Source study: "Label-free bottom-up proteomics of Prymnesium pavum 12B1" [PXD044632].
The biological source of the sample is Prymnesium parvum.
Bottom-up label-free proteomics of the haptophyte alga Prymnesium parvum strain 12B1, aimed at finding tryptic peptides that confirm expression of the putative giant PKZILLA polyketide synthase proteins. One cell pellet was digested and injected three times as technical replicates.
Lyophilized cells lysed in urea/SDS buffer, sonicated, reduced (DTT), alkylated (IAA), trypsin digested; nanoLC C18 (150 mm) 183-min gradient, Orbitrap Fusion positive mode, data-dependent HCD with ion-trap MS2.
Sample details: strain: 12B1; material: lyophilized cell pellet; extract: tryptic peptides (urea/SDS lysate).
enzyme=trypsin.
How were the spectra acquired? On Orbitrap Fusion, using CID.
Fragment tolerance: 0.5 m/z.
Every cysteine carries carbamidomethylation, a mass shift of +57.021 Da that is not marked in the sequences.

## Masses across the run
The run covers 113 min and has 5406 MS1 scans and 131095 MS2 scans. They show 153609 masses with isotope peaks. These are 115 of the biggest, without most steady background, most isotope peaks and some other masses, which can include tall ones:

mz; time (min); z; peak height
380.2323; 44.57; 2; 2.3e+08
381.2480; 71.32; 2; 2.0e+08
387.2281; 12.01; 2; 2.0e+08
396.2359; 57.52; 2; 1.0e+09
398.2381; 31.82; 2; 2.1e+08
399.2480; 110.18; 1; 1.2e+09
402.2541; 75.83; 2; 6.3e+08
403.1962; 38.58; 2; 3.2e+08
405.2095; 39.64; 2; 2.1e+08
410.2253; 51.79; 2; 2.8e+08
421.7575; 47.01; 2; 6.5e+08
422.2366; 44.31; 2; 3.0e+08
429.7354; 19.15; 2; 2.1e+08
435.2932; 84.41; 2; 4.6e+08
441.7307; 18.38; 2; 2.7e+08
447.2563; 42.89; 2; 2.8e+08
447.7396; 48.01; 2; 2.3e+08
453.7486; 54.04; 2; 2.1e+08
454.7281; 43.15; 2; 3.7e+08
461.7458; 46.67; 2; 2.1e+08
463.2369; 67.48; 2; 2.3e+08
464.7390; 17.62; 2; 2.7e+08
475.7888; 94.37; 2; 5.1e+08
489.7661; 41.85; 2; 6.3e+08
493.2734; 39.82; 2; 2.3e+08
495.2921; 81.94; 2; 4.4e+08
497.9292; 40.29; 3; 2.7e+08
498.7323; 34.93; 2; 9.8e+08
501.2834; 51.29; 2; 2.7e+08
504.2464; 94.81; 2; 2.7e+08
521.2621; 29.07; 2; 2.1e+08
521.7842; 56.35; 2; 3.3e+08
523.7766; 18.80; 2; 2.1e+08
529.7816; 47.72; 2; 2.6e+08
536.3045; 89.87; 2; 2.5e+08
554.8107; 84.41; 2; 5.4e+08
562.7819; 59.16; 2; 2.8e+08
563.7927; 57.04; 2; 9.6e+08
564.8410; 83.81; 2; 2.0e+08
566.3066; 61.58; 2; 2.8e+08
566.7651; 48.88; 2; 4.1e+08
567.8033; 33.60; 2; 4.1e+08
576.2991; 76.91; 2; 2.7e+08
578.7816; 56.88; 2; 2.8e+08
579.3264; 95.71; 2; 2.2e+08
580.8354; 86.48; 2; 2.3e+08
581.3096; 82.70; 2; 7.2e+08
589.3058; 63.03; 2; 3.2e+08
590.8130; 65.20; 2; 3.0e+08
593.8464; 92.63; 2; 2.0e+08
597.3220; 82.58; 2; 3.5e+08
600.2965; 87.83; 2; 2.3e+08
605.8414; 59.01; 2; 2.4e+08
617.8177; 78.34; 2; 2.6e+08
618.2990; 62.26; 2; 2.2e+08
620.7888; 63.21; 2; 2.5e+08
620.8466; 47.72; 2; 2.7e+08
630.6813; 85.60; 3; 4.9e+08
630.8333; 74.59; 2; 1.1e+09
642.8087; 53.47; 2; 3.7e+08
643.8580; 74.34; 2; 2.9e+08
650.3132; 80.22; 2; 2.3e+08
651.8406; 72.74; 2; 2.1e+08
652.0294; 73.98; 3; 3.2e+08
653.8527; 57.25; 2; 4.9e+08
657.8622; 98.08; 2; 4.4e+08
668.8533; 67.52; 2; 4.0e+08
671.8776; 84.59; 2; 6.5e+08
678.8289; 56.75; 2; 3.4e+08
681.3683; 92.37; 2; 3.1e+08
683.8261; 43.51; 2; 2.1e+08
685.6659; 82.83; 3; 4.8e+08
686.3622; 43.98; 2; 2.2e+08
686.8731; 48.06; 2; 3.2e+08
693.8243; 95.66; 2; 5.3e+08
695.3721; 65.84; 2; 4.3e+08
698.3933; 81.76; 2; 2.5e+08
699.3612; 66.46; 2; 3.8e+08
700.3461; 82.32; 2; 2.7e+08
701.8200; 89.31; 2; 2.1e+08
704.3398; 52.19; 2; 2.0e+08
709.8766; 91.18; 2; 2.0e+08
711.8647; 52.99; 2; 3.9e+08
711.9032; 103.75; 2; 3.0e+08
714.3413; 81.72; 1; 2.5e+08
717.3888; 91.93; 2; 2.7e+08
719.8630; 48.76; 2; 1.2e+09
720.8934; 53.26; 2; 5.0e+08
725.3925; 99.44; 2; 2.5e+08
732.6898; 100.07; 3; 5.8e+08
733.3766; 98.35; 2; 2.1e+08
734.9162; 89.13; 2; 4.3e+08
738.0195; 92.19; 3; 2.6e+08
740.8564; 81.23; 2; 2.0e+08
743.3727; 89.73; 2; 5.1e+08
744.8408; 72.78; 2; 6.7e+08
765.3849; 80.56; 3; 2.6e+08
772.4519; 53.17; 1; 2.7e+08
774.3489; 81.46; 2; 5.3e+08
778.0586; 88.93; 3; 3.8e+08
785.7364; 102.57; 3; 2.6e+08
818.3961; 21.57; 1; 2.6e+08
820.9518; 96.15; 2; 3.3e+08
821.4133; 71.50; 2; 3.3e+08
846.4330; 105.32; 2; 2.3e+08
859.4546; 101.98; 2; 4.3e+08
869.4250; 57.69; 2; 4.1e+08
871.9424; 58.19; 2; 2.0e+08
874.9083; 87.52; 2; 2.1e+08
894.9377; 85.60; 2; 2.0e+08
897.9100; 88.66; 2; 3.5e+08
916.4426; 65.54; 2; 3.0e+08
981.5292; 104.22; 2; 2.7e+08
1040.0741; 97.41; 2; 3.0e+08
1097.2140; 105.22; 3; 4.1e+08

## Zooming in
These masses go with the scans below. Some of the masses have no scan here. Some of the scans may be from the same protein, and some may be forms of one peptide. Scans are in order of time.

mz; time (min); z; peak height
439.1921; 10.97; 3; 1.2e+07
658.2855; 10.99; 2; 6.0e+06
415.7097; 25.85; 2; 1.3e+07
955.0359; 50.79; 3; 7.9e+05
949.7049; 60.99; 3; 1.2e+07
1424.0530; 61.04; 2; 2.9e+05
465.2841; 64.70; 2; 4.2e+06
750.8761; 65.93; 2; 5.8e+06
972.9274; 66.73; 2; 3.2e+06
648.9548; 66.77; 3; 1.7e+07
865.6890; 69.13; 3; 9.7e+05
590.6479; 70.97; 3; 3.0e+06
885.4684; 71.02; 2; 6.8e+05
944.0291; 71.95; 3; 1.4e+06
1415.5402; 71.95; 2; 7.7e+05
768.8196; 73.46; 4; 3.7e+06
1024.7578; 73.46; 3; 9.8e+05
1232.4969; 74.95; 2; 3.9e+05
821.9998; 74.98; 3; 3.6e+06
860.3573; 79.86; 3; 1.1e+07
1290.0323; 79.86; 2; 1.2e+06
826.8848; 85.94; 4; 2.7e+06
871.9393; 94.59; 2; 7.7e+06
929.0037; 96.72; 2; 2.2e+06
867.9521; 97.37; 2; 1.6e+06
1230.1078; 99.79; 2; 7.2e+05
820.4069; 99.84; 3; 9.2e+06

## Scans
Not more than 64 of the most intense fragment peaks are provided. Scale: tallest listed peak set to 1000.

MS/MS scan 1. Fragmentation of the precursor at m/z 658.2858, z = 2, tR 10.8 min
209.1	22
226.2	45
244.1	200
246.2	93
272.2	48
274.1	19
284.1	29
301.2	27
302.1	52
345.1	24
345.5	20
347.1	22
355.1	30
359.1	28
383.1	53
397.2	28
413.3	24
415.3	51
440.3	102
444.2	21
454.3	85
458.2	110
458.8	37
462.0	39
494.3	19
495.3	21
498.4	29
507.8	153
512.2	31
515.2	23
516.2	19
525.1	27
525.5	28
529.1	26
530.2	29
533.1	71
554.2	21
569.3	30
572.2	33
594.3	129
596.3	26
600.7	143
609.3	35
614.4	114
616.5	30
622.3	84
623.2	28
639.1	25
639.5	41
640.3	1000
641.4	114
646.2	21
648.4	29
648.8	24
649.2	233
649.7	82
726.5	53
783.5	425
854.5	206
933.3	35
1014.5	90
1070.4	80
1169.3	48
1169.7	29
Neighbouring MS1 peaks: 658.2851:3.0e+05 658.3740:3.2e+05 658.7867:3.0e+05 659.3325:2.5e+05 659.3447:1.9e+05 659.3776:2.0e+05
First choice: DGECAGSNAAHVK, 99%
What each peak is: 246.2 -> y2, 274.1 -> a3, 284.1 -> b3-H2O, 302.1 -> b3, 444.2 -> b4-H2O, 454.3 -> y4, 462.0 -> b4, 507.8 -> y10++, 515.2 -> b5-H2O, 525.5 -> y5, 533.1 -> b5, 572.2 -> b6-H2O, 600.7 -> y12++, 622.3 -> y6-NH3, 623.2 -> y6-NH3 13C, 639.5 -> y6, 726.5 -> y7, 783.5 -> y8, 854.5 -> y9, 933.3 -> b10, 1014.5 -> y10, 1070.4 -> b11

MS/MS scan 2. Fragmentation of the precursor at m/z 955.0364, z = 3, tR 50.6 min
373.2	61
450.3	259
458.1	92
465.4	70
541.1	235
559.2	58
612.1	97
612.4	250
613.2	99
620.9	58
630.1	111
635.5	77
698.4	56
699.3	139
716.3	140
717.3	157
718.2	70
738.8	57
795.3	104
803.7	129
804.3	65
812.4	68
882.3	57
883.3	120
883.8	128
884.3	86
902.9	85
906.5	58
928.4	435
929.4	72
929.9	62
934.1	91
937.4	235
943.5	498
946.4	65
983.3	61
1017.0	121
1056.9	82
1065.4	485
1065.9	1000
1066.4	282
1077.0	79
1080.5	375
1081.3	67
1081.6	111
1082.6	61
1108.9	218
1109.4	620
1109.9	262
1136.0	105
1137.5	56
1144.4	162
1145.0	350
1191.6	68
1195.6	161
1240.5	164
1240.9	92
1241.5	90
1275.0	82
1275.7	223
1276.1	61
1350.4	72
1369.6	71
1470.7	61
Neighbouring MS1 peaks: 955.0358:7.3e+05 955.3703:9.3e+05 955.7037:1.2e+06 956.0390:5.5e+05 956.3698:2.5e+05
First choice: QGECTASPDYM[Oxidation]HTECPTSCGLCSAK, 99%
What each peak is: 458.1 -> b4-NH3, 465.4 -> y4, 541.1 -> y10++, 559.2 -> b5-NH3, 620.9 -> y11++, 630.1 -> b6-NH3, 635.5 -> y6, 716.3 -> b7-H2O, 717.3 -> b7-NH3, 718.2 -> b7-NH3 13C, 738.8 -> b13-H2O++, 795.3 -> y7, 804.3 -> y14++, 812.4 -> b14++, 882.3 -> y8, 883.3 -> b15-H2O++, 928.4 -> b9-H2O, 929.4 -> b9-H2O 13C, 946.4 -> b9, 983.3 -> y9, 1017.0 -> y17++, 1065.4 -> y18++, 1080.5 -> y10, 1108.9 -> y19++, 1109.4 -> b10, 1144.4 -> y20++, 1240.5 -> y11, 1275.0 -> y22++, 1369.6 -> y12, 1470.7 -> y13

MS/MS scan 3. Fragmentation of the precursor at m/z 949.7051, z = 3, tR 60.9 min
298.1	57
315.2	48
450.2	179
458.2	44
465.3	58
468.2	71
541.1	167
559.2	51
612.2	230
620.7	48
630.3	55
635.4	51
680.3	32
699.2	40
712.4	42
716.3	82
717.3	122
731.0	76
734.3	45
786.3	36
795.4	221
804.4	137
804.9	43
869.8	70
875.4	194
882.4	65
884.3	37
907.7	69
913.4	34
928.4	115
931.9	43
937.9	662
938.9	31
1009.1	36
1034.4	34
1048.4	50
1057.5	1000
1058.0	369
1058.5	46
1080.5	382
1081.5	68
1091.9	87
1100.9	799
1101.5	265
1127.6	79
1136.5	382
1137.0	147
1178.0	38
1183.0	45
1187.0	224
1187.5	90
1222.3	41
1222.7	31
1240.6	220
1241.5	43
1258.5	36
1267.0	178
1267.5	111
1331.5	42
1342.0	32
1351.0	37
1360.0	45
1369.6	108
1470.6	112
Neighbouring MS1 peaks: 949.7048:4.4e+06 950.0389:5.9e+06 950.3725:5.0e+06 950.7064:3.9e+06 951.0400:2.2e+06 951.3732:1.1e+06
Compared with scan 2, the neutral mass is about 15.99 Da lighter. Recurring here: that scan's y6, y7, y8, y10, y10++, y11, y12 and y13. Moved by the same mass, divided by the ion's charge: scan 2's y17++ to 1009.1, y18++ to 1057.5, y19++ to 1100.9, y20++ to 1136.5, y22++ to 1267.0.
First choice: QGECTASPDYMHTECPTSCGLCSAK, 99%
What each peak is: 298.1 -> b3-NH3, 315.2 -> b3, 458.2 -> b4-NH3, 465.3 -> y4, 541.1 -> y10++, 559.2 -> b5-NH3, 630.3 -> b6-NH3, 635.4 -> y6, 680.3 -> b12-H2O++, 716.3 -> b7-H2O, 717.3 -> b7-NH3, 731.0 -> b13-H2O++, 734.3 -> b7, 795.4 -> y7, 804.4 -> b14++ or y14++, 869.8 -> y15++, 875.4 -> b15-H2O++, 882.4 -> y8, 884.3 -> b15++, 928.4 -> b9-H2O, 1009.1 -> y17++, 1048.4 -> y18-H2O++, 1057.5 -> y18++, 1080.5 -> y10, 1100.9 -> y19++, 1136.5 -> y20++, 1178.0 -> y21-H2O++, 1183.0 -> b21-H2O++, 1187.0 -> y21++, 1240.6 -> y11, 1241.5 -> y11 13C, 1267.0 -> y22++, 1331.5 -> y23++, 1342.0 -> b24-H2O++, 1360.0 -> y24++, 1369.6 -> y12, 1470.6 -> y13

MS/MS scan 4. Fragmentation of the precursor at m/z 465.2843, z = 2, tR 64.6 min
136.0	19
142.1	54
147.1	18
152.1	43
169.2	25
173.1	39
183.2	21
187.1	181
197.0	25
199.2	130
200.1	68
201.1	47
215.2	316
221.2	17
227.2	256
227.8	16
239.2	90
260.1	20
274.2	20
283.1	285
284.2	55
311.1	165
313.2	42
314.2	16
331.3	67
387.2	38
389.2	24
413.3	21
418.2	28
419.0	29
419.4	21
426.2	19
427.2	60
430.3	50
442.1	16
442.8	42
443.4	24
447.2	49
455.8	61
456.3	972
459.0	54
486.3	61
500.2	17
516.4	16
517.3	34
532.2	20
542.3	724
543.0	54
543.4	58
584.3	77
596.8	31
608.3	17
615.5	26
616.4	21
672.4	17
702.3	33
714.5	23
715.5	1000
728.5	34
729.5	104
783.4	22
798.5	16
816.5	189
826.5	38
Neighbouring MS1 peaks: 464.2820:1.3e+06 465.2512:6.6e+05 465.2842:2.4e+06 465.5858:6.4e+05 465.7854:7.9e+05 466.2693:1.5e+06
First choice: LTGDLVALK, 99%
What each peak is: 147.1 -> y1, 187.1 -> a2, 215.2 -> b2, 260.1 -> y2, 331.3 -> y3, 387.2 -> b4, 413.3 -> y4-NH3, 430.3 -> y4, 456.3 -> precursor-H2O++, 715.5 -> y7, 783.4 -> b8, 798.5 -> y8-H2O, 816.5 -> y8

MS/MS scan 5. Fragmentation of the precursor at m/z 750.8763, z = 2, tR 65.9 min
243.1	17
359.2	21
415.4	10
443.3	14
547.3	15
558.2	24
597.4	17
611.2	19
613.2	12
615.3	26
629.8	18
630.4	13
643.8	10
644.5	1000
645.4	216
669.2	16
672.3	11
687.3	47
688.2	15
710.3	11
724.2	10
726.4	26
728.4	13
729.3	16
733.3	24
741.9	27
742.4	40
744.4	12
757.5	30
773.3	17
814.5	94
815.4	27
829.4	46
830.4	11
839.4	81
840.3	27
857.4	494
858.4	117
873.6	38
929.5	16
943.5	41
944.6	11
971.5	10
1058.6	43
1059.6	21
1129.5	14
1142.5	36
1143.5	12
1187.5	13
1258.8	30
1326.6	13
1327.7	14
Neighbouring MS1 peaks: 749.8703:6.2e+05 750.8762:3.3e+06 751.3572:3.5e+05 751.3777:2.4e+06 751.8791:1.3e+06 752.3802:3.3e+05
First choice: LEAEDEGIPSTAIR, 99%
What each peak is: 359.2 -> y3, 558.2 -> b5, 644.5 -> y6, 645.4 -> y6 13C, 687.3 -> b6, 688.2 -> b6 13C, 726.4 -> b7-H2O, 741.9 -> precursor-H2O++, 744.4 -> b7, 757.5 -> y7, 814.5 -> y8, 815.4 -> y8 13C, 829.4 -> a8, 839.4 -> b8-H2O, 840.3 -> b8-H2O 13C, 857.4 -> b8, 858.4 -> b8 13C, 943.5 -> y9, 944.6 -> y9 13C, 1058.6 -> y10, 1059.6 -> y10 13C, 1142.5 -> b11, 1143.5 -> b11 13C, 1258.8 -> y12

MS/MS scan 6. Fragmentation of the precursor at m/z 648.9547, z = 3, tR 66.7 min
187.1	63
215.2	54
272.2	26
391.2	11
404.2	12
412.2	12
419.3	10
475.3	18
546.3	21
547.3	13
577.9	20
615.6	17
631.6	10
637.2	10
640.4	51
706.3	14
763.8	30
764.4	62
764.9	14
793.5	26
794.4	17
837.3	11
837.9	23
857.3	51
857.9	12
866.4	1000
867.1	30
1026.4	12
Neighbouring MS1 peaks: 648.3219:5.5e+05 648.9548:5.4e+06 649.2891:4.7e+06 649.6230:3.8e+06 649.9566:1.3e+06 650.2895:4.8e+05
First choice: TLGFCNDKDTSCAAWAK, 99%
What each peak is: 187.1 -> a2, 215.2 -> b2, 272.2 -> b3, 419.3 -> b4, 475.3 -> y4, 546.3 -> y5, 763.8 -> y13++, 793.5 -> y7, 794.4 -> y7 13C

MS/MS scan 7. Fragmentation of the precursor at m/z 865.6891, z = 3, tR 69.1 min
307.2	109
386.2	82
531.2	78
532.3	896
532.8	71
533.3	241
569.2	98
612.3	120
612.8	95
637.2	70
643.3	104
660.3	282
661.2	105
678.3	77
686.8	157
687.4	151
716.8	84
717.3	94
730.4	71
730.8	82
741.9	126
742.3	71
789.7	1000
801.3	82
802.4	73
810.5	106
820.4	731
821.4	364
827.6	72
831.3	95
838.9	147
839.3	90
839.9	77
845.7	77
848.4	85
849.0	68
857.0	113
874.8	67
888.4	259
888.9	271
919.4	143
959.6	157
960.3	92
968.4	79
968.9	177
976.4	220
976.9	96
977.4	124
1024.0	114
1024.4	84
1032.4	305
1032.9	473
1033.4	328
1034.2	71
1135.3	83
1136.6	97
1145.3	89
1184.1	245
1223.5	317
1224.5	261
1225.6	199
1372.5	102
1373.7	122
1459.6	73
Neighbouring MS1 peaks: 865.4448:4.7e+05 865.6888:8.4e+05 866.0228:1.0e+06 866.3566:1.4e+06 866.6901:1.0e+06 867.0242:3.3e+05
First choice: DNPGFM[Oxidation]NLHCAVSCGVCQPQCK, 99%
What each peak is: 307.2 -> y2, 531.2 -> b5, 532.3 -> y4, 612.3 -> y10++, 637.2 -> b11++, 643.3 -> y5-NH3, 660.3 -> y5, 678.3 -> b6, 686.8 -> b12++, 730.8 -> b13++, 789.7 -> y20+++, 801.3 -> b14-H2O++, 810.5 -> b14++, 820.4 -> y6, 821.4 -> y6 13C, 827.6 -> y21+++, 838.9 -> b15++, 845.7 -> y14++, 888.9 -> b16++, 919.4 -> y7, 959.6 -> y16++ or b17-H2O++, 968.4 -> b17++, 976.4 -> y8, 1032.4 -> b18++, 1033.4 -> y17++, 1135.3 -> y19++, 1136.6 -> y9 or b20-NH3++, 1145.3 -> b20++, 1223.5 -> y10, 1224.5 -> y10 13C, 1372.5 -> b12, 1459.6 -> b13

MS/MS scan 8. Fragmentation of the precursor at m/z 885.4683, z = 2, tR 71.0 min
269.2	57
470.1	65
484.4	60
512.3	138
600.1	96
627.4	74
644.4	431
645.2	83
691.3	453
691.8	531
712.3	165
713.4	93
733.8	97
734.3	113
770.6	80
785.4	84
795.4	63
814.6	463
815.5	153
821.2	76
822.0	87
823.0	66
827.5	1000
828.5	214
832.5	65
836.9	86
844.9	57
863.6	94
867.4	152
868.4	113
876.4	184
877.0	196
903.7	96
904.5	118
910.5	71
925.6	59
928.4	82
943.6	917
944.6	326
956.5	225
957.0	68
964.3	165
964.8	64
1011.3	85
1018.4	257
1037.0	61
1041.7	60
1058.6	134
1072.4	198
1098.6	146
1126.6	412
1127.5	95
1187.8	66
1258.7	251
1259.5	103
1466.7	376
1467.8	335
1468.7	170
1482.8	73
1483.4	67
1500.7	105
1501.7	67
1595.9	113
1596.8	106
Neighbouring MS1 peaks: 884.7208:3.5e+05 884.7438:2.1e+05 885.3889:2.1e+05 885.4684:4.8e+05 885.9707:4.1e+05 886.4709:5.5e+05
Relative to scan 5, the neutral mass is about 269.18 Da heavier. The peaks in common include scan 5's y6, y8, y9, y10 and y12. Shifted by that mass: that scan's b5 to 827.5 (b7 here), b6 to 956.5 (b8 here), b8 to 1126.6 (b10 here).
First choice: IRLEAEDEGIPSTAIR, 99%
What each peak is: 484.4 -> a4, 512.3 -> b4, 627.4 -> y6-NH3, 644.4 -> y6, 712.3 -> b6, 713.4 -> b6 13C, 814.6 -> y8, 815.5 -> y8 13C, 827.5 -> b7, 828.5 -> b7 13C, 876.4 -> precursor-H2O++, 925.6 -> y9-H2O, 943.6 -> y9, 944.6 -> y9 13C, 956.5 -> b8, 1058.6 -> y10, 1098.6 -> a10, 1126.6 -> b10, 1127.5 -> b10 13C, 1187.8 -> y11, 1258.7 -> y12, 1259.5 -> y12 13C, 1500.7 -> y14, 1501.7 -> y14 13C, 1595.9 -> b15, 1596.8 -> b15 13C

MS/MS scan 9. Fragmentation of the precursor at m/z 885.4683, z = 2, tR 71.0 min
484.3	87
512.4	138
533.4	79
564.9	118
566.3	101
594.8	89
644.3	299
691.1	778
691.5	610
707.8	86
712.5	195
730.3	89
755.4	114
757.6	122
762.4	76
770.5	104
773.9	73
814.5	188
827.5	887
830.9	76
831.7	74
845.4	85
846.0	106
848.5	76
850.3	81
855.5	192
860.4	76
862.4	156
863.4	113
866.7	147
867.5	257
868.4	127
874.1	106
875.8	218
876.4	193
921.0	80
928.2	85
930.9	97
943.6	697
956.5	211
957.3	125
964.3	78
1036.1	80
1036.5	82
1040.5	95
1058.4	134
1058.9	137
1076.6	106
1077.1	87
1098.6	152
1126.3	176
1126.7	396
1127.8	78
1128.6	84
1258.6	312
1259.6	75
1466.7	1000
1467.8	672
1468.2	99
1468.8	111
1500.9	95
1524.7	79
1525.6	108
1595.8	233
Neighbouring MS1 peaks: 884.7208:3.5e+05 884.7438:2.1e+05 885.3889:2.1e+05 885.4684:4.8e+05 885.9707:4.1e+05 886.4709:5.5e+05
Same precursor as scan 8 and at about the same time. Shared peaks include that scan's b10, b15, y6, y8, y9, y10, y12 and y14.
First choice: IRLEAEDEGIPSTAIR, 99%
What each peak is: 484.3 -> a4, 512.4 -> b4, 566.3 -> b5-NH3, 644.3 -> y6, 712.5 -> b6, 757.6 -> y7, 814.5 -> y8, 827.5 -> b7, 876.4 -> precursor-H2O++, 943.6 -> y9, 956.5 -> b8, 957.3 -> b8 13C, 1040.5 -> y10-H2O, 1058.4 -> y10, 1126.7 -> b10, 1127.8 -> b10 13C, 1258.6 -> y12, 1259.6 -> y12 13C, 1500.9 -> y14, 1595.8 -> b15

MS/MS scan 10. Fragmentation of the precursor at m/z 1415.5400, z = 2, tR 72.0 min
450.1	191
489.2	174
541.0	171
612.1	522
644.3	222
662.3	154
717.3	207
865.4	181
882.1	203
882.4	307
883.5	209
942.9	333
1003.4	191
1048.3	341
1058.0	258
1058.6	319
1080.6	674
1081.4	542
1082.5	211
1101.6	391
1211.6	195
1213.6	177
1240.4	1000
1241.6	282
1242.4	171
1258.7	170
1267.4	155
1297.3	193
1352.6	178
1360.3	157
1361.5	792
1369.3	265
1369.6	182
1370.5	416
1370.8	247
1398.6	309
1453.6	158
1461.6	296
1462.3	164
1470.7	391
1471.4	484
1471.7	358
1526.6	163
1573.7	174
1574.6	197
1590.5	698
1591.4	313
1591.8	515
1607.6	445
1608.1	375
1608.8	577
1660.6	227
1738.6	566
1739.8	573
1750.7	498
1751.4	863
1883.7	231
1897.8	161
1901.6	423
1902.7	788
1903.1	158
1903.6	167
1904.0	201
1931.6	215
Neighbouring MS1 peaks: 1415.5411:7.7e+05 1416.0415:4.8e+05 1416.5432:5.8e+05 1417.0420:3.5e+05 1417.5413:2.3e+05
Against scan 3, the neutral mass is about 17.03 Da lighter. Recurring here: that scan's y8, y10, y11, y12, y13 and y22++. Moved by the same mass: that scan's b7 to 717.3.
First choice: [Gln->pyro-Glu]-QGECTASPDYMHTECPTSCGLCSAK, 90%
What each peak is: 541.0 -> b5-H2O, 612.1 -> b6-H2O, 717.3 -> b7, 865.4 -> y8-NH3, 882.4 -> y8, 883.5 -> y8 13C, 1080.6 -> y10, 1081.4 -> y10 13C, 1240.4 -> y11, 1241.6 -> y11 13C, 1267.4 -> y22++, 1352.6 -> y12-NH3, 1360.3 -> b12 or y24++, 1369.3 -> y12, 1453.6 -> y13-NH3, 1461.6 -> b13, 1470.7 -> y13, 1590.5 -> b14, 1591.4 -> b14 13C, 1607.6 -> y14, 1738.6 -> y15, 1739.8 -> y15 13C, 1750.7 -> b15, 1883.7 -> y16-H2O, 1901.6 -> y16, 1931.6 -> b17-NH3

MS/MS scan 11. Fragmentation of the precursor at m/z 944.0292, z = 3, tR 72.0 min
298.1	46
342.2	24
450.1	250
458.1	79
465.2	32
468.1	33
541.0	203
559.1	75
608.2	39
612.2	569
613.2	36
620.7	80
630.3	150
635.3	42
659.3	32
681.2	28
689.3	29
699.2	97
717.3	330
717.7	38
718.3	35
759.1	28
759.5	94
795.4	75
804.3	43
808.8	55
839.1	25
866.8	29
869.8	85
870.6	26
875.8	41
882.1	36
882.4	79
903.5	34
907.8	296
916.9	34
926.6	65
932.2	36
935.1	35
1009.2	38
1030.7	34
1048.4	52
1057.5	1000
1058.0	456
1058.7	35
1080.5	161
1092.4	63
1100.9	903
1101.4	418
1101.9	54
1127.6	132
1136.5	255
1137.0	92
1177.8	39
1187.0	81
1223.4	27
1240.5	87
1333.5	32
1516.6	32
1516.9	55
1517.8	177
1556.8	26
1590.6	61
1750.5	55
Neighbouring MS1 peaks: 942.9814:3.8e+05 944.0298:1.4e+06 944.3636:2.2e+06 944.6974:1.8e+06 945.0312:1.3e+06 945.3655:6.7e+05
Same neutral mass as scan 10, in a different charge state and at about the same time. The peaks in common include scan 10's b7, b14, b15, y8, y10 and y11.
First choice: [Gln->pyro-Glu]-QGECTASPDYMHTECPTSCGLCSAK, 99%
What each peak is: 298.1 -> b3, 458.1 -> b4, 541.0 -> y10++ or b5-H2O, 559.1 -> b5, 612.2 -> b6-H2O, 620.7 -> y11++, 630.3 -> b6, 635.3 -> y6, 699.2 -> b7-H2O, 717.3 -> b7, 804.3 -> y14++, 866.8 -> b15-H2O++, 869.8 -> y15++, 875.8 -> b15++, 882.4 -> y8, 1048.4 -> y18-H2O++, 1057.5 -> y18++, 1080.5 -> y10, 1092.4 -> b10, 1100.9 -> y19++, 1127.6 -> y20-H2O++, 1136.5 -> y20++, 1187.0 -> y21++, 1223.4 -> b11, 1240.5 -> y11, 1333.5 -> b24-H2O++, 1590.6 -> b14, 1750.5 -> b15

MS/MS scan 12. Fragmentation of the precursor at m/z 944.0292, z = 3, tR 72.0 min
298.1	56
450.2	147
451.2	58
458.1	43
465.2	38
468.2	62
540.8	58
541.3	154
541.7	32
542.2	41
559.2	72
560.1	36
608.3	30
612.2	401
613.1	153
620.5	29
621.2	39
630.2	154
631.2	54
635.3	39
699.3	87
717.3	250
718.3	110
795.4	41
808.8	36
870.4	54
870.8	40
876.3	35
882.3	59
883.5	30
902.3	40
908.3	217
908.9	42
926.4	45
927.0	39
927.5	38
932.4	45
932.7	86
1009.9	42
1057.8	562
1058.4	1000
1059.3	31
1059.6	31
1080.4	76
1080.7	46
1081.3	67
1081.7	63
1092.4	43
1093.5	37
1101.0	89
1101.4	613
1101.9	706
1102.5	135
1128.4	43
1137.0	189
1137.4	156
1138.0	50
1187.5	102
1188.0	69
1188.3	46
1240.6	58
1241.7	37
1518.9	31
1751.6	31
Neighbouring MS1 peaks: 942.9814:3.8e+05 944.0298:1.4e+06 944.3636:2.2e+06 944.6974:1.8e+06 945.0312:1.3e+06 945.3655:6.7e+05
The same precursor as scan 11 and at about the same time. Shared peaks include scan 11's b6, b7, b10, y6, y8, y10, y11 and y18++.
First choice: [Gln->pyro-Glu]-QGECTASPDYMHTECPTSCGLCSAK, 99%
What each peak is: 298.1 -> b3, 458.1 -> b4, 465.2 -> y4, 540.8 -> y10++, 559.2 -> b5, 612.2 -> b6-H2O or b11++, 630.2 -> b6, 631.2 -> b6 13C, 635.3 -> y6, 699.3 -> b7-H2O, 717.3 -> b7, 718.3 -> b7 13C, 795.4 -> y7, 882.3 -> y8, 883.5 -> y8 13C, 1057.8 -> y18++, 1080.4 -> y10, 1092.4 -> b10, 1093.5 -> b10 13C, 1101.4 -> y19++, 1240.6 -> y11, 1241.7 -> y11 13C

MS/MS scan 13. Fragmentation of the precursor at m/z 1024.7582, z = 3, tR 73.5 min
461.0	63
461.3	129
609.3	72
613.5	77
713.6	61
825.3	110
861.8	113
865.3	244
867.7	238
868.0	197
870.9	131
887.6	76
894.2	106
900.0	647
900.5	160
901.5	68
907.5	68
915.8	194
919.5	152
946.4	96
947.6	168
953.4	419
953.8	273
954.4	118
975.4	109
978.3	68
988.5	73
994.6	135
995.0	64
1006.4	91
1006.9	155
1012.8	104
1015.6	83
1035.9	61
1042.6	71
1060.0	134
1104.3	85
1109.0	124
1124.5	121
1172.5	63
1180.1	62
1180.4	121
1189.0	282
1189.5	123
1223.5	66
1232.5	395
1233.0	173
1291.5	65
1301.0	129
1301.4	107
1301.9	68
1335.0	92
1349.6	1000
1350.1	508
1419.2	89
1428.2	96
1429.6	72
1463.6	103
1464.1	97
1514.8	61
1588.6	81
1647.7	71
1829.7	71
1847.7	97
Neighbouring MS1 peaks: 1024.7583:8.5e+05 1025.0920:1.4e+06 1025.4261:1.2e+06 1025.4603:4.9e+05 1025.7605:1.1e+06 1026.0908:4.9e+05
First choice: TLCPHSCGVCSIICSDRDESCSSWAK, 99%
What each peak is: 609.3 -> b5, 613.5 -> y10++, 825.3 -> y7, 868.0 -> y22+++, 900.0 -> y23+++, 907.5 -> y15++, 953.4 -> y24+++, 1060.0 -> b18++, 1109.0 -> y19++, 1124.5 -> b19++, 1172.5 -> b10, 1180.1 -> y20-H2O++, 1189.0 -> y20++, 1223.5 -> y21-H2O++, 1232.5 -> y21++, 1291.5 -> b22++, 1301.0 -> y22++, 1335.0 -> b23++, 1349.6 -> y23++, 1419.2 -> b24-H2O++, 1428.2 -> b24++, 1429.6 -> y24++, 1463.6 -> b25++, 1829.7 -> b16-H2O, 1847.7 -> b16

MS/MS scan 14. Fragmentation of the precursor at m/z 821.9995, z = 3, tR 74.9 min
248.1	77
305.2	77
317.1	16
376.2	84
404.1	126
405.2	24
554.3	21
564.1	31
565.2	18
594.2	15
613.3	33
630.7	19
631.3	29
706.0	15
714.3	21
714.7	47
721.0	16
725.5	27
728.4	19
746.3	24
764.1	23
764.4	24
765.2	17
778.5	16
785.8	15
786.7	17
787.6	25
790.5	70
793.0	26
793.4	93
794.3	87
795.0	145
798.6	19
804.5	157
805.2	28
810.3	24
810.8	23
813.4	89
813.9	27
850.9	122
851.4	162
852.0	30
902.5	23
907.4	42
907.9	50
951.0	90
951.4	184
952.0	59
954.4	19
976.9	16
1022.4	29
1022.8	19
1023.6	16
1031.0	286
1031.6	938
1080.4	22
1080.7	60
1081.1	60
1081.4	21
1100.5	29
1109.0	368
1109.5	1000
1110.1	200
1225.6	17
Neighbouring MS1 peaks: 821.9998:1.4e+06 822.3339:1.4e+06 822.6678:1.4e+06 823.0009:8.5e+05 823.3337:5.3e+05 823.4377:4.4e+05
Relative to scan 13, the neutral mass is about 608.28 Da lighter. The peaks in common include that scan's y10++, y15++ and y19++. Shifted by that mass: scan 13's b10 to 564.1 (b5 here).
First choice: SCGVCSIICSDRDESCSSWAK, 99%
What each peak is: 248.1 -> b2, 305.2 -> b3, 376.2 -> a4, 404.1 -> b4 or y3, 564.1 -> b5, 613.3 -> y10++, 714.3 -> y12++, 746.3 -> b7-H2O, 764.4 -> b7, 793.4 -> y20+++, 850.9 -> y14++, 907.4 -> y15++, 951.0 -> y16++, 1031.0 -> y17++ or b18++, 1080.7 -> y18++, 1109.0 -> y19++, 1225.6 -> y10

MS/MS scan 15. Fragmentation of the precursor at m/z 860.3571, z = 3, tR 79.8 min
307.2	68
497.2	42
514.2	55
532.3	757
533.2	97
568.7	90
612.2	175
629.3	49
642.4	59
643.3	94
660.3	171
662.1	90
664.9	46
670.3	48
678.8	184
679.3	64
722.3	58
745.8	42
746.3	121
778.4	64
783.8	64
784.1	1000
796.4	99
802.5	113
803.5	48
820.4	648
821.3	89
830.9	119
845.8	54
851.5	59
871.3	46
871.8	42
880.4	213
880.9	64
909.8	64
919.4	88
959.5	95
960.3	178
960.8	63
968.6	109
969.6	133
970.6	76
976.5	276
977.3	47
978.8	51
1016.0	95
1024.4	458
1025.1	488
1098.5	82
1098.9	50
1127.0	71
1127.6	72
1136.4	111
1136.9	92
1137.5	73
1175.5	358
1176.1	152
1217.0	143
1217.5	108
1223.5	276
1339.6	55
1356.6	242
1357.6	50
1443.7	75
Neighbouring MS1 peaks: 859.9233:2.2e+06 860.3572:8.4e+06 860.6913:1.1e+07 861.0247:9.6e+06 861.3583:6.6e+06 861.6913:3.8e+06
Against scan 7, the neutral mass is about 16.00 Da lighter. Shared peaks include that scan's y4, y5, y6, y7, y8, y10, y10++ and y14++. Shifted by that mass, divided by the ion's charge: that scan's b11++ to 629.3, b12 to 1356.6, b12++ to 678.8, b13 to 1443.7, b14++ to 802.5.
First choice: DNPGFMNLHCAVSCGVCQPQCK, 99%
What each peak is: 307.2 -> y2, 532.3 -> y4, 533.2 -> y4 13C, 568.7 -> y9++, 612.2 -> y10++, 629.3 -> b11++, 642.4 -> y5-H2O, 643.3 -> y5-NH3, 660.3 -> y5, 662.1 -> y11++, 678.8 -> b12++, 722.3 -> b13++, 784.1 -> y20+++, 802.5 -> b14++, 820.4 -> y6, 821.3 -> y6 13C, 830.9 -> b15++, 845.8 -> y14++, 880.4 -> b16++, 919.4 -> y7, 959.5 -> y16++ or y8-NH3, 960.3 -> b17++, 976.5 -> y8, 977.3 -> y8 13C, 1024.4 -> b18++, 1025.1 -> y17++, 1098.5 -> y18++, 1127.0 -> y19++, 1136.4 -> y9, 1136.9 -> b20++, 1175.5 -> y20++, 1217.0 -> b21++, 1223.5 -> y10, 1339.6 -> b12-NH3, 1356.6 -> b12, 1357.6 -> b12 13C, 1443.7 -> b13

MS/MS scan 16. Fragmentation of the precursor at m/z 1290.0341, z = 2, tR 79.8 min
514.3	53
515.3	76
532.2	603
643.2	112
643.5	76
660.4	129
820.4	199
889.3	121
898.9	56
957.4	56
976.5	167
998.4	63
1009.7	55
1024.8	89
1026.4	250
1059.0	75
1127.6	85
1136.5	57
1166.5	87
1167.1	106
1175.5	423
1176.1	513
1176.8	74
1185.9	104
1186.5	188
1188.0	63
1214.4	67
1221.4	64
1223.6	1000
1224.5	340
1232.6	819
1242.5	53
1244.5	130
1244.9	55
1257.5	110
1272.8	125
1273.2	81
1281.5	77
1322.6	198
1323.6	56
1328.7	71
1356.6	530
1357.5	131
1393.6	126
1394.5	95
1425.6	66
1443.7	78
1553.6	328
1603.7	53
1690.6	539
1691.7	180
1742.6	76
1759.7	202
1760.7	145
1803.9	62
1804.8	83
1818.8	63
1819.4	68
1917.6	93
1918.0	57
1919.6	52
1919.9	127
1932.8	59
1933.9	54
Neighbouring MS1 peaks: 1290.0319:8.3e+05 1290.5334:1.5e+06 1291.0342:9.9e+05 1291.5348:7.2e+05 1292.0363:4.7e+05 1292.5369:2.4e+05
The same neutral mass as scan 15, at another charge and at about the same time. Shared peaks include that scan's b13, y4, y5, y6, y8, y9, y10 and y20++.
First choice: DNPGFMNLHCAVSCGVCQPQCK, 99%
What each peak is: 515.3 -> y4-NH3, 532.2 -> y4, 660.4 -> y5, 820.4 -> y6, 889.3 -> b8, 976.5 -> y8, 998.4 -> a9, 1024.8 -> y17++ or b18++, 1026.4 -> b9, 1136.5 -> y9, 1166.5 -> y20-H2O++, 1175.5 -> y20++, 1186.5 -> b10, 1223.6 -> y10, 1224.5 -> y10 13C, 1232.6 -> y21++, 1257.5 -> b11, 1322.6 -> y11, 1323.6 -> y11 13C, 1356.6 -> b12, 1357.5 -> b12 13C, 1393.6 -> y12, 1394.5 -> y12 13C, 1425.6 -> b13-H2O, 1443.7 -> b13, 1553.6 -> y13, 1603.7 -> b14, 1690.6 -> y14, 1691.7 -> y14 13C, 1742.6 -> b16-NH3, 1759.7 -> b16, 1760.7 -> b16 13C, 1917.6 -> y16, 1919.9 -> b17

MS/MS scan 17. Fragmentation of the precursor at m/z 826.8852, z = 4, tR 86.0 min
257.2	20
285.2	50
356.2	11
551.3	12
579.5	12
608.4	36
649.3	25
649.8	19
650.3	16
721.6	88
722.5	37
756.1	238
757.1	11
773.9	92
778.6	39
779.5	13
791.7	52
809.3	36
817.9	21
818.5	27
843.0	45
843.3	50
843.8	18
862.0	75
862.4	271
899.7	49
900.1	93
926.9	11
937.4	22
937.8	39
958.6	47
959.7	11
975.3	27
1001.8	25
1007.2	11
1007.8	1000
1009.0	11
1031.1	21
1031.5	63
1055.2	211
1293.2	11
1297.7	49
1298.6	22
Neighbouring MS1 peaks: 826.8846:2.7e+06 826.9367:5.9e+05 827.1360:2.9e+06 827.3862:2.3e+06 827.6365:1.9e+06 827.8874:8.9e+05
First choice: AAAAPLLLGGEEEDDEGHGAWDRPSEDAGALGK, 90%
What each peak is: 257.2 -> a4, 285.2 -> b4, 608.4 -> b7, 721.6 -> b8, 722.5 -> b8 13C, 778.6 -> b9, 779.5 -> b9 13C, 791.7 -> b16++, 862.4 -> y17++ or y25+++, 900.1 -> y26+++, 1007.8 -> y29+++, 1031.5 -> y30+++, 1055.2 -> y31+++

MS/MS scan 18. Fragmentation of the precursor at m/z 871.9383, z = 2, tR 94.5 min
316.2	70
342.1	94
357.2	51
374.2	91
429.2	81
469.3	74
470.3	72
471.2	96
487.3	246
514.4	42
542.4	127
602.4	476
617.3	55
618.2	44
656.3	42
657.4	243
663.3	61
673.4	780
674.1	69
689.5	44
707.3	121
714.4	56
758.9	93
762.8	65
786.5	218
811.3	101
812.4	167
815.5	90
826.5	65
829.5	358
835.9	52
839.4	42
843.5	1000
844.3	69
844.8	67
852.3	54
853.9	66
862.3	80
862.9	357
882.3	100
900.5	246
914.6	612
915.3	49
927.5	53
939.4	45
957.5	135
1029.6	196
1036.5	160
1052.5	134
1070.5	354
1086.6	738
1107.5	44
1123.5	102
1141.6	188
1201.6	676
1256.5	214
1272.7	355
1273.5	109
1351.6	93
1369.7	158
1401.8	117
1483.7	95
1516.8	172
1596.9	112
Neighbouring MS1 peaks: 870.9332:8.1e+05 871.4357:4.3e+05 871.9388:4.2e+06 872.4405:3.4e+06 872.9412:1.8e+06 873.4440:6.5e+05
First choice: LLDEADGDAGLADLNLK, 99%
What each peak is: 342.1 -> b3, 357.2 -> y3-NH3, 374.2 -> y3, 469.3 -> y4-H2O, 471.2 -> b4, 487.3 -> y4, 514.4 -> a5, 542.4 -> b5, 602.4 -> y5, 656.3 -> y6-NH3, 657.4 -> b6, 673.4 -> y6, 714.4 -> b7, 758.9 -> y15++, 786.5 -> y7, 811.3 -> b8-H2O, 815.5 -> y16++, 826.5 -> y8-NH3, 829.5 -> b8, 843.5 -> y8, 862.9 -> precursor-H2O++, 882.3 -> b9-H2O, 900.5 -> b9, 914.6 -> y9, 939.4 -> b10-H2O, 957.5 -> b10, 1029.6 -> y10, 1052.5 -> b11-H2O, 1070.5 -> b11, 1086.6 -> y11, 1123.5 -> b12-H2O, 1141.6 -> b12, 1201.6 -> y12, 1256.5 -> b13, 1272.7 -> y13, 1273.5 -> y13 13C, 1351.6 -> b14-H2O, 1369.7 -> b14, 1401.8 -> y14, 1483.7 -> b15, 1516.8 -> y15, 1596.9 -> b16

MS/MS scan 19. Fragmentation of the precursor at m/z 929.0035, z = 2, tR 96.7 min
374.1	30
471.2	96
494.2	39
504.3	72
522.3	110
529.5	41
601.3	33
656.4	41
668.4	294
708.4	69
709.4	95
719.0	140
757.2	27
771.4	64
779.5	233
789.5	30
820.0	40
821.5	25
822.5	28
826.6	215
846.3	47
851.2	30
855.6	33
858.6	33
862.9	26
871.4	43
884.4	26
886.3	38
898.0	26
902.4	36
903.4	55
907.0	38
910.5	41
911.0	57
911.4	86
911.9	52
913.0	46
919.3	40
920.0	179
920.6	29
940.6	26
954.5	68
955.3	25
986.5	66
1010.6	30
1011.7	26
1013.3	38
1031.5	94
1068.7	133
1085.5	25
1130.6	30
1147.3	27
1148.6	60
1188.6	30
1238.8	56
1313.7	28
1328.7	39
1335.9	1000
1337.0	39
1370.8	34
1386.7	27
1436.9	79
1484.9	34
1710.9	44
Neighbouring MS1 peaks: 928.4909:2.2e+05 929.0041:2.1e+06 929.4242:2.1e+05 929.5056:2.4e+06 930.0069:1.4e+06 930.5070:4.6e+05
First choice: AEGYTPGLNQPLSGVLLK, 99%
What each peak is: 494.2 -> a5, 504.3 -> b5-H2O, 522.3 -> b5, 529.5 -> y5, 601.3 -> b6-H2O, 668.4 -> y13++, 719.0 -> y14++, 771.4 -> b8-H2O, 789.5 -> b8, 826.6 -> y8, 903.4 -> b9, 920.0 -> precursor-H2O++, 1031.5 -> b10, 1068.7 -> y10, 1238.8 -> y12, 1328.7 -> b13, 1335.9 -> y13, 1337.0 -> y13 13C, 1436.9 -> y14, 1484.9 -> b15, 1710.9 -> b17

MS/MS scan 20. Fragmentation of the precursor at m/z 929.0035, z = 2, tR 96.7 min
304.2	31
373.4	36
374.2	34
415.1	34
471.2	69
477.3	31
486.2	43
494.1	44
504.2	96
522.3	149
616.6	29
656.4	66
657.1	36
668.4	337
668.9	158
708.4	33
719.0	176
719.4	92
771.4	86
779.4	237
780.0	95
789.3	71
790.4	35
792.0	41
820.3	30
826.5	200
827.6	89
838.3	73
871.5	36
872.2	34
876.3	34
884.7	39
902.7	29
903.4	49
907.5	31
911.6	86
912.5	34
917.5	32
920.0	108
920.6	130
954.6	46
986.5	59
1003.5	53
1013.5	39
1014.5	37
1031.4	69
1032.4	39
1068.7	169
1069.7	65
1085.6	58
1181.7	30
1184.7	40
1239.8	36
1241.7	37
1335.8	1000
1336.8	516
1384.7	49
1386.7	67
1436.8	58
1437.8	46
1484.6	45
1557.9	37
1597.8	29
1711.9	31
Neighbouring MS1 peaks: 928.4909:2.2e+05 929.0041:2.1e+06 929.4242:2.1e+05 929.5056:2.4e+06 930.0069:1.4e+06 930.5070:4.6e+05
The same precursor as scan 19 and at about the same time. Shared peaks include scan 19's b8, b9, b10, y8, y10, y13, y13++ and y14++.
First choice: AEGYTPGLNQPLSGVLLK, 99%
What each peak is: 373.4 -> y3, 494.1 -> a5, 504.2 -> b5-H2O, 522.3 -> b5, 616.6 -> y6, 668.4 -> y13++, 719.0 -> y14++, 771.4 -> b8-H2O, 789.3 -> b8, 790.4 -> b8 13C, 826.5 -> y8, 827.6 -> y8 13C, 903.4 -> b9, 920.0 -> precursor-H2O++, 954.6 -> y9, 1003.5 -> a10, 1013.5 -> b10-H2O, 1031.4 -> b10, 1032.4 -> b10 13C, 1068.7 -> y10, 1069.7 -> y10 13C, 1181.7 -> y11, 1241.7 -> b12, 1335.8 -> y13, 1336.8 -> y13 13C, 1597.8 -> b16

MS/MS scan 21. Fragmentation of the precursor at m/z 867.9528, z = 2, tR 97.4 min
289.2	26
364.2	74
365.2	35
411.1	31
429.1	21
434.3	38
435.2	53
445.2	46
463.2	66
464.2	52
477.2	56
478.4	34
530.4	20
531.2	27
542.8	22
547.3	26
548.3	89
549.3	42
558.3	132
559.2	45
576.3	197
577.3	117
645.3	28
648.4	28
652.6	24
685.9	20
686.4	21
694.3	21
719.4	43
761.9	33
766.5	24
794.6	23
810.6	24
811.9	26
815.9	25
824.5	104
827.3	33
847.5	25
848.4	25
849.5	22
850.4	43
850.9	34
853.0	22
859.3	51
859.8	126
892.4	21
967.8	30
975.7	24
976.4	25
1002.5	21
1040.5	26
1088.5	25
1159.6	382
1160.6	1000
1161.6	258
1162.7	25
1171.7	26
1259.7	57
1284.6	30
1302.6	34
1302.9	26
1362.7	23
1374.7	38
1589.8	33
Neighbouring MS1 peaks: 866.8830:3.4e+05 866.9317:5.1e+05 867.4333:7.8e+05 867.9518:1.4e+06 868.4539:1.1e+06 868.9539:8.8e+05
First choice: ITFDVPSQQATLTWK, 99%
What each peak is: 434.3 -> y3, 477.2 -> b4, 530.4 -> y4-NH3, 547.3 -> y4, 548.3 -> a5, 558.3 -> b5-H2O, 559.2 -> b5-H2O 13C, 576.3 -> b5, 645.3 -> a6, 648.4 -> y5, 719.4 -> y6, 847.5 -> y7, 859.8 -> precursor-NH3++, 975.7 -> y8, 1159.6 -> y10, 1160.6 -> a11, 1171.7 -> b11-NH3, 1284.6 -> b12-NH3, 1374.7 -> a13

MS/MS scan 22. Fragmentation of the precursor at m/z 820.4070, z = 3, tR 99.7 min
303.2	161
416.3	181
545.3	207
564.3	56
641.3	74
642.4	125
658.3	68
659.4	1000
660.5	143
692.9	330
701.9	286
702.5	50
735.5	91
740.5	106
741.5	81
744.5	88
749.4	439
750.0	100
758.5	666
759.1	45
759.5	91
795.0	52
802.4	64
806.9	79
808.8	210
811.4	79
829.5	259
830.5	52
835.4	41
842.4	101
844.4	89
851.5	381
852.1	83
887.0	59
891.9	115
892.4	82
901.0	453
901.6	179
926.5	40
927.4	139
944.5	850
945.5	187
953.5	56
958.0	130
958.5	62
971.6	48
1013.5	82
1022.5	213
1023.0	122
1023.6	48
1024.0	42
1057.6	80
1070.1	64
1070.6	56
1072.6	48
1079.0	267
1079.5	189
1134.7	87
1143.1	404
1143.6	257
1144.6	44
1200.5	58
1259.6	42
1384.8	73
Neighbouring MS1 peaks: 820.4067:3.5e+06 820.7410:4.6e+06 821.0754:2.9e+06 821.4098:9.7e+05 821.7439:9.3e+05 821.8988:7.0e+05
First choice: EALLHPYFTQDSIDAVNELQR, 99%
What each peak is: 303.2 -> y2, 416.3 -> y3, 545.3 -> y4, 641.3 -> y5-H2O, 642.4 -> y5-NH3, 658.3 -> b11++, 659.4 -> y5, 660.5 -> y5 13C, 692.9 -> b12-H2O++, 701.9 -> b12++, 740.5 -> y6-H2O, 749.4 -> b13-H2O++, 758.5 -> y6, 829.5 -> y7, 830.5 -> y7 13C, 842.4 -> b15-H2O++, 851.5 -> b15++, 901.0 -> b16++, 926.5 -> y8-H2O, 927.4 -> y8-NH3, 944.5 -> y8, 945.5 -> y8 13C, 953.5 -> b8-H2O, 958.0 -> b17++, 971.6 -> b8, 1013.5 -> b18-H2O++, 1022.5 -> b18++, 1057.6 -> y9, 1070.1 -> b19-H2O++, 1072.6 -> b9, 1079.0 -> b19++, 1143.1 -> b20++, 1200.5 -> b10, 1259.6 -> y11, 1384.8 -> b12-H2O

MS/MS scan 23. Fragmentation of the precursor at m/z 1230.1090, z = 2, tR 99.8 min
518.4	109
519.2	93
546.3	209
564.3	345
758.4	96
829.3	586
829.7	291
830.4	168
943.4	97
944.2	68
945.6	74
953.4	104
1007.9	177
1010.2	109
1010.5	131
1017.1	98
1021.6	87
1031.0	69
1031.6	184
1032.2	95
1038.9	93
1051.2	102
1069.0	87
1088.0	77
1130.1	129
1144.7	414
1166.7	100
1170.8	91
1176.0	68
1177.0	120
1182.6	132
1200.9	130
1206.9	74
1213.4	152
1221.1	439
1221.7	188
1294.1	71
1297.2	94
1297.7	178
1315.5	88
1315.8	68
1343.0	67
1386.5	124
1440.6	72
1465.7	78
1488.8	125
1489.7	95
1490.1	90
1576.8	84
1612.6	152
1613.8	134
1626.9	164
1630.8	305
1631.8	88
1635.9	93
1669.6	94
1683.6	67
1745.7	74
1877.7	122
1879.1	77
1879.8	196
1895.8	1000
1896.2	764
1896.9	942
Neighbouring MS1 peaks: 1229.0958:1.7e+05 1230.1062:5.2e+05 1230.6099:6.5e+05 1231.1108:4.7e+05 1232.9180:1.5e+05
First choice: EALLHPYFTQDSIDAVNELQR, 99%
What each peak is: 546.3 -> b5-H2O, 564.3 -> b5, 758.4 -> y6, 829.3 -> y7, 953.4 -> b8-H2O, 1017.1 -> y17++, 1130.1 -> y19++, 1144.7 -> y10, 1182.6 -> b10-H2O, 1221.1 -> precursor-H2O++, 1297.7 -> b11-H2O, 1315.5 -> b11, 1488.8 -> y13, 1489.7 -> y13 13C, 1630.8 -> b14, 1631.8 -> b14 13C, 1635.9 -> y14, 1683.6 -> b15-H2O, 1879.1 -> y16-NH3, 1895.8 -> y16

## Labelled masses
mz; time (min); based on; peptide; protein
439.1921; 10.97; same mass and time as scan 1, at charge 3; DGECAGSNAAHVK; ShKT domain-containing protein (A0AB34IRD8)
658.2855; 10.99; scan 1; DGECAGSNAAHVK; ShKT domain-containing protein (A0AB34IRD8)
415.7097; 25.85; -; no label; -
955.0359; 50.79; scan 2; QGECTASPDYM[Oxidation]HTECPTSCGLCSAK; ShKT domain-containing protein (A0AB34IRD8)
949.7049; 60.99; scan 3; QGECTASPDYMHTECPTSCGLCSAK; ShKT domain-containing protein (A0AB34IRD8)
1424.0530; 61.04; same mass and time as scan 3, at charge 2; QGECTASPDYMHTECPTSCGLCSAK; ShKT domain-containing protein (A0AB34IRD8)
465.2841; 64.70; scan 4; LTGDLVALK; cyclin-dependent kinase (A0AB34K3X5)
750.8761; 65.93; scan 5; LEAEDEGIPSTAIR; cyclin-dependent kinase (A0AB34K3X5)
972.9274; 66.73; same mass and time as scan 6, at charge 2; TLGFCNDKDTSCAAWAK; ShKT domain-containing protein (A0AB34IRD8)
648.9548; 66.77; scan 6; TLGFCNDKDTSCAAWAK; ShKT domain-containing protein (A0AB34IRD8)
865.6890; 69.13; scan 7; DNPGFM[Oxidation]NLHCAVSCGVCQPQCK; ShKT domain-containing protein (A0AB34IRD8)
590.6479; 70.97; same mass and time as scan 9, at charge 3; IRLEAEDEGIPSTAIR; cyclin-dependent kinase (A0AB34K3X5)
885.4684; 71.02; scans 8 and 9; IRLEAEDEGIPSTAIR; cyclin-dependent kinase (A0AB34K3X5)
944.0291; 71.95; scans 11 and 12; [Gln->pyro-Glu]-QGECTASPDYMHTECPTSCGLCSAK; ShKT domain-containing protein (A0AB34IRD8)
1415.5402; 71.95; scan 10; [Gln->pyro-Glu]-QGECTASPDYMHTECPTSCGLCSAK; ShKT domain-containing protein (A0AB34IRD8)
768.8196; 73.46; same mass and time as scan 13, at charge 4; TLCPHSCGVCSIICSDRDESCSSWAK; ShKT domain-containing protein (A0AB34IRD8)
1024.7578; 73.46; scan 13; TLCPHSCGVCSIICSDRDESCSSWAK; ShKT domain-containing protein (A0AB34IRD8)
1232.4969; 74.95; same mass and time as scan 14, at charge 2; SCGVCSIICSDRDESCSSWAK; ShKT domain-containing protein (A0AB34IRD8)
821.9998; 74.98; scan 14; SCGVCSIICSDRDESCSSWAK; ShKT domain-containing protein (A0AB34IRD8)
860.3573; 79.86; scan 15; DNPGFMNLHCAVSCGVCQPQCK; ShKT domain-containing protein (A0AB34IRD8)
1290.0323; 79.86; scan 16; DNPGFMNLHCAVSCGVCQPQCK; ShKT domain-containing protein (A0AB34IRD8)
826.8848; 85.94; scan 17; AAAAPLLLGGEEEDDEGHGAWDRPSEDAGALGK; Sodium/calcium exchanger membrane region domain-containing protein (A0AB34K4D0)
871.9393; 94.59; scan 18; LLDEADGDAGLADLNLK; cyclin-dependent kinase (A0AB34K3X5)
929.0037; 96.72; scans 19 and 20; AEGYTPGLNQPLSGVLLK; Sodium/calcium exchanger membrane region domain-containing protein (A0AB34K4D0)
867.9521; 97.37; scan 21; ITFDVPSQQATLTWK; Sodium/calcium exchanger membrane region domain-containing protein (A0AB34K4D0)
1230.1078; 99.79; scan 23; EALLHPYFTQDSIDAVNELQR; cyclin-dependent kinase (A0AB34K3X5)
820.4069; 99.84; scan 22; EALLHPYFTQDSIDAVNELQR; cyclin-dependent kinase (A0AB34K3X5)

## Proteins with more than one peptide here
- Scans 1, 2, 3, 6, 7, 10, 11, 12, 13, 14, 15 and 16: 6 peptides of ShKT domain-containing protein (AB1Y20_010548, A0AB34IRD8). These scans cover residues 20-100 and 119-140 of its 271 residues.
- Scans 4, 5, 8, 9, 18, 22 and 23: 5 peptides of cyclin-dependent kinase (AB1Y20_009205, A0AB34K3X5). These scans cover residues 25-33, 35-50, 90-106 and 283-303 of its 308 residues.
- Scans 17, 19, 20 and 21: 3 peptides of Sodium/calcium exchanger membrane region domain-containing protein (AB1Y20_000070, A0AB34K4D0). These scans cover residues 366-380, 459-476 and 586-618 of its 849 residues.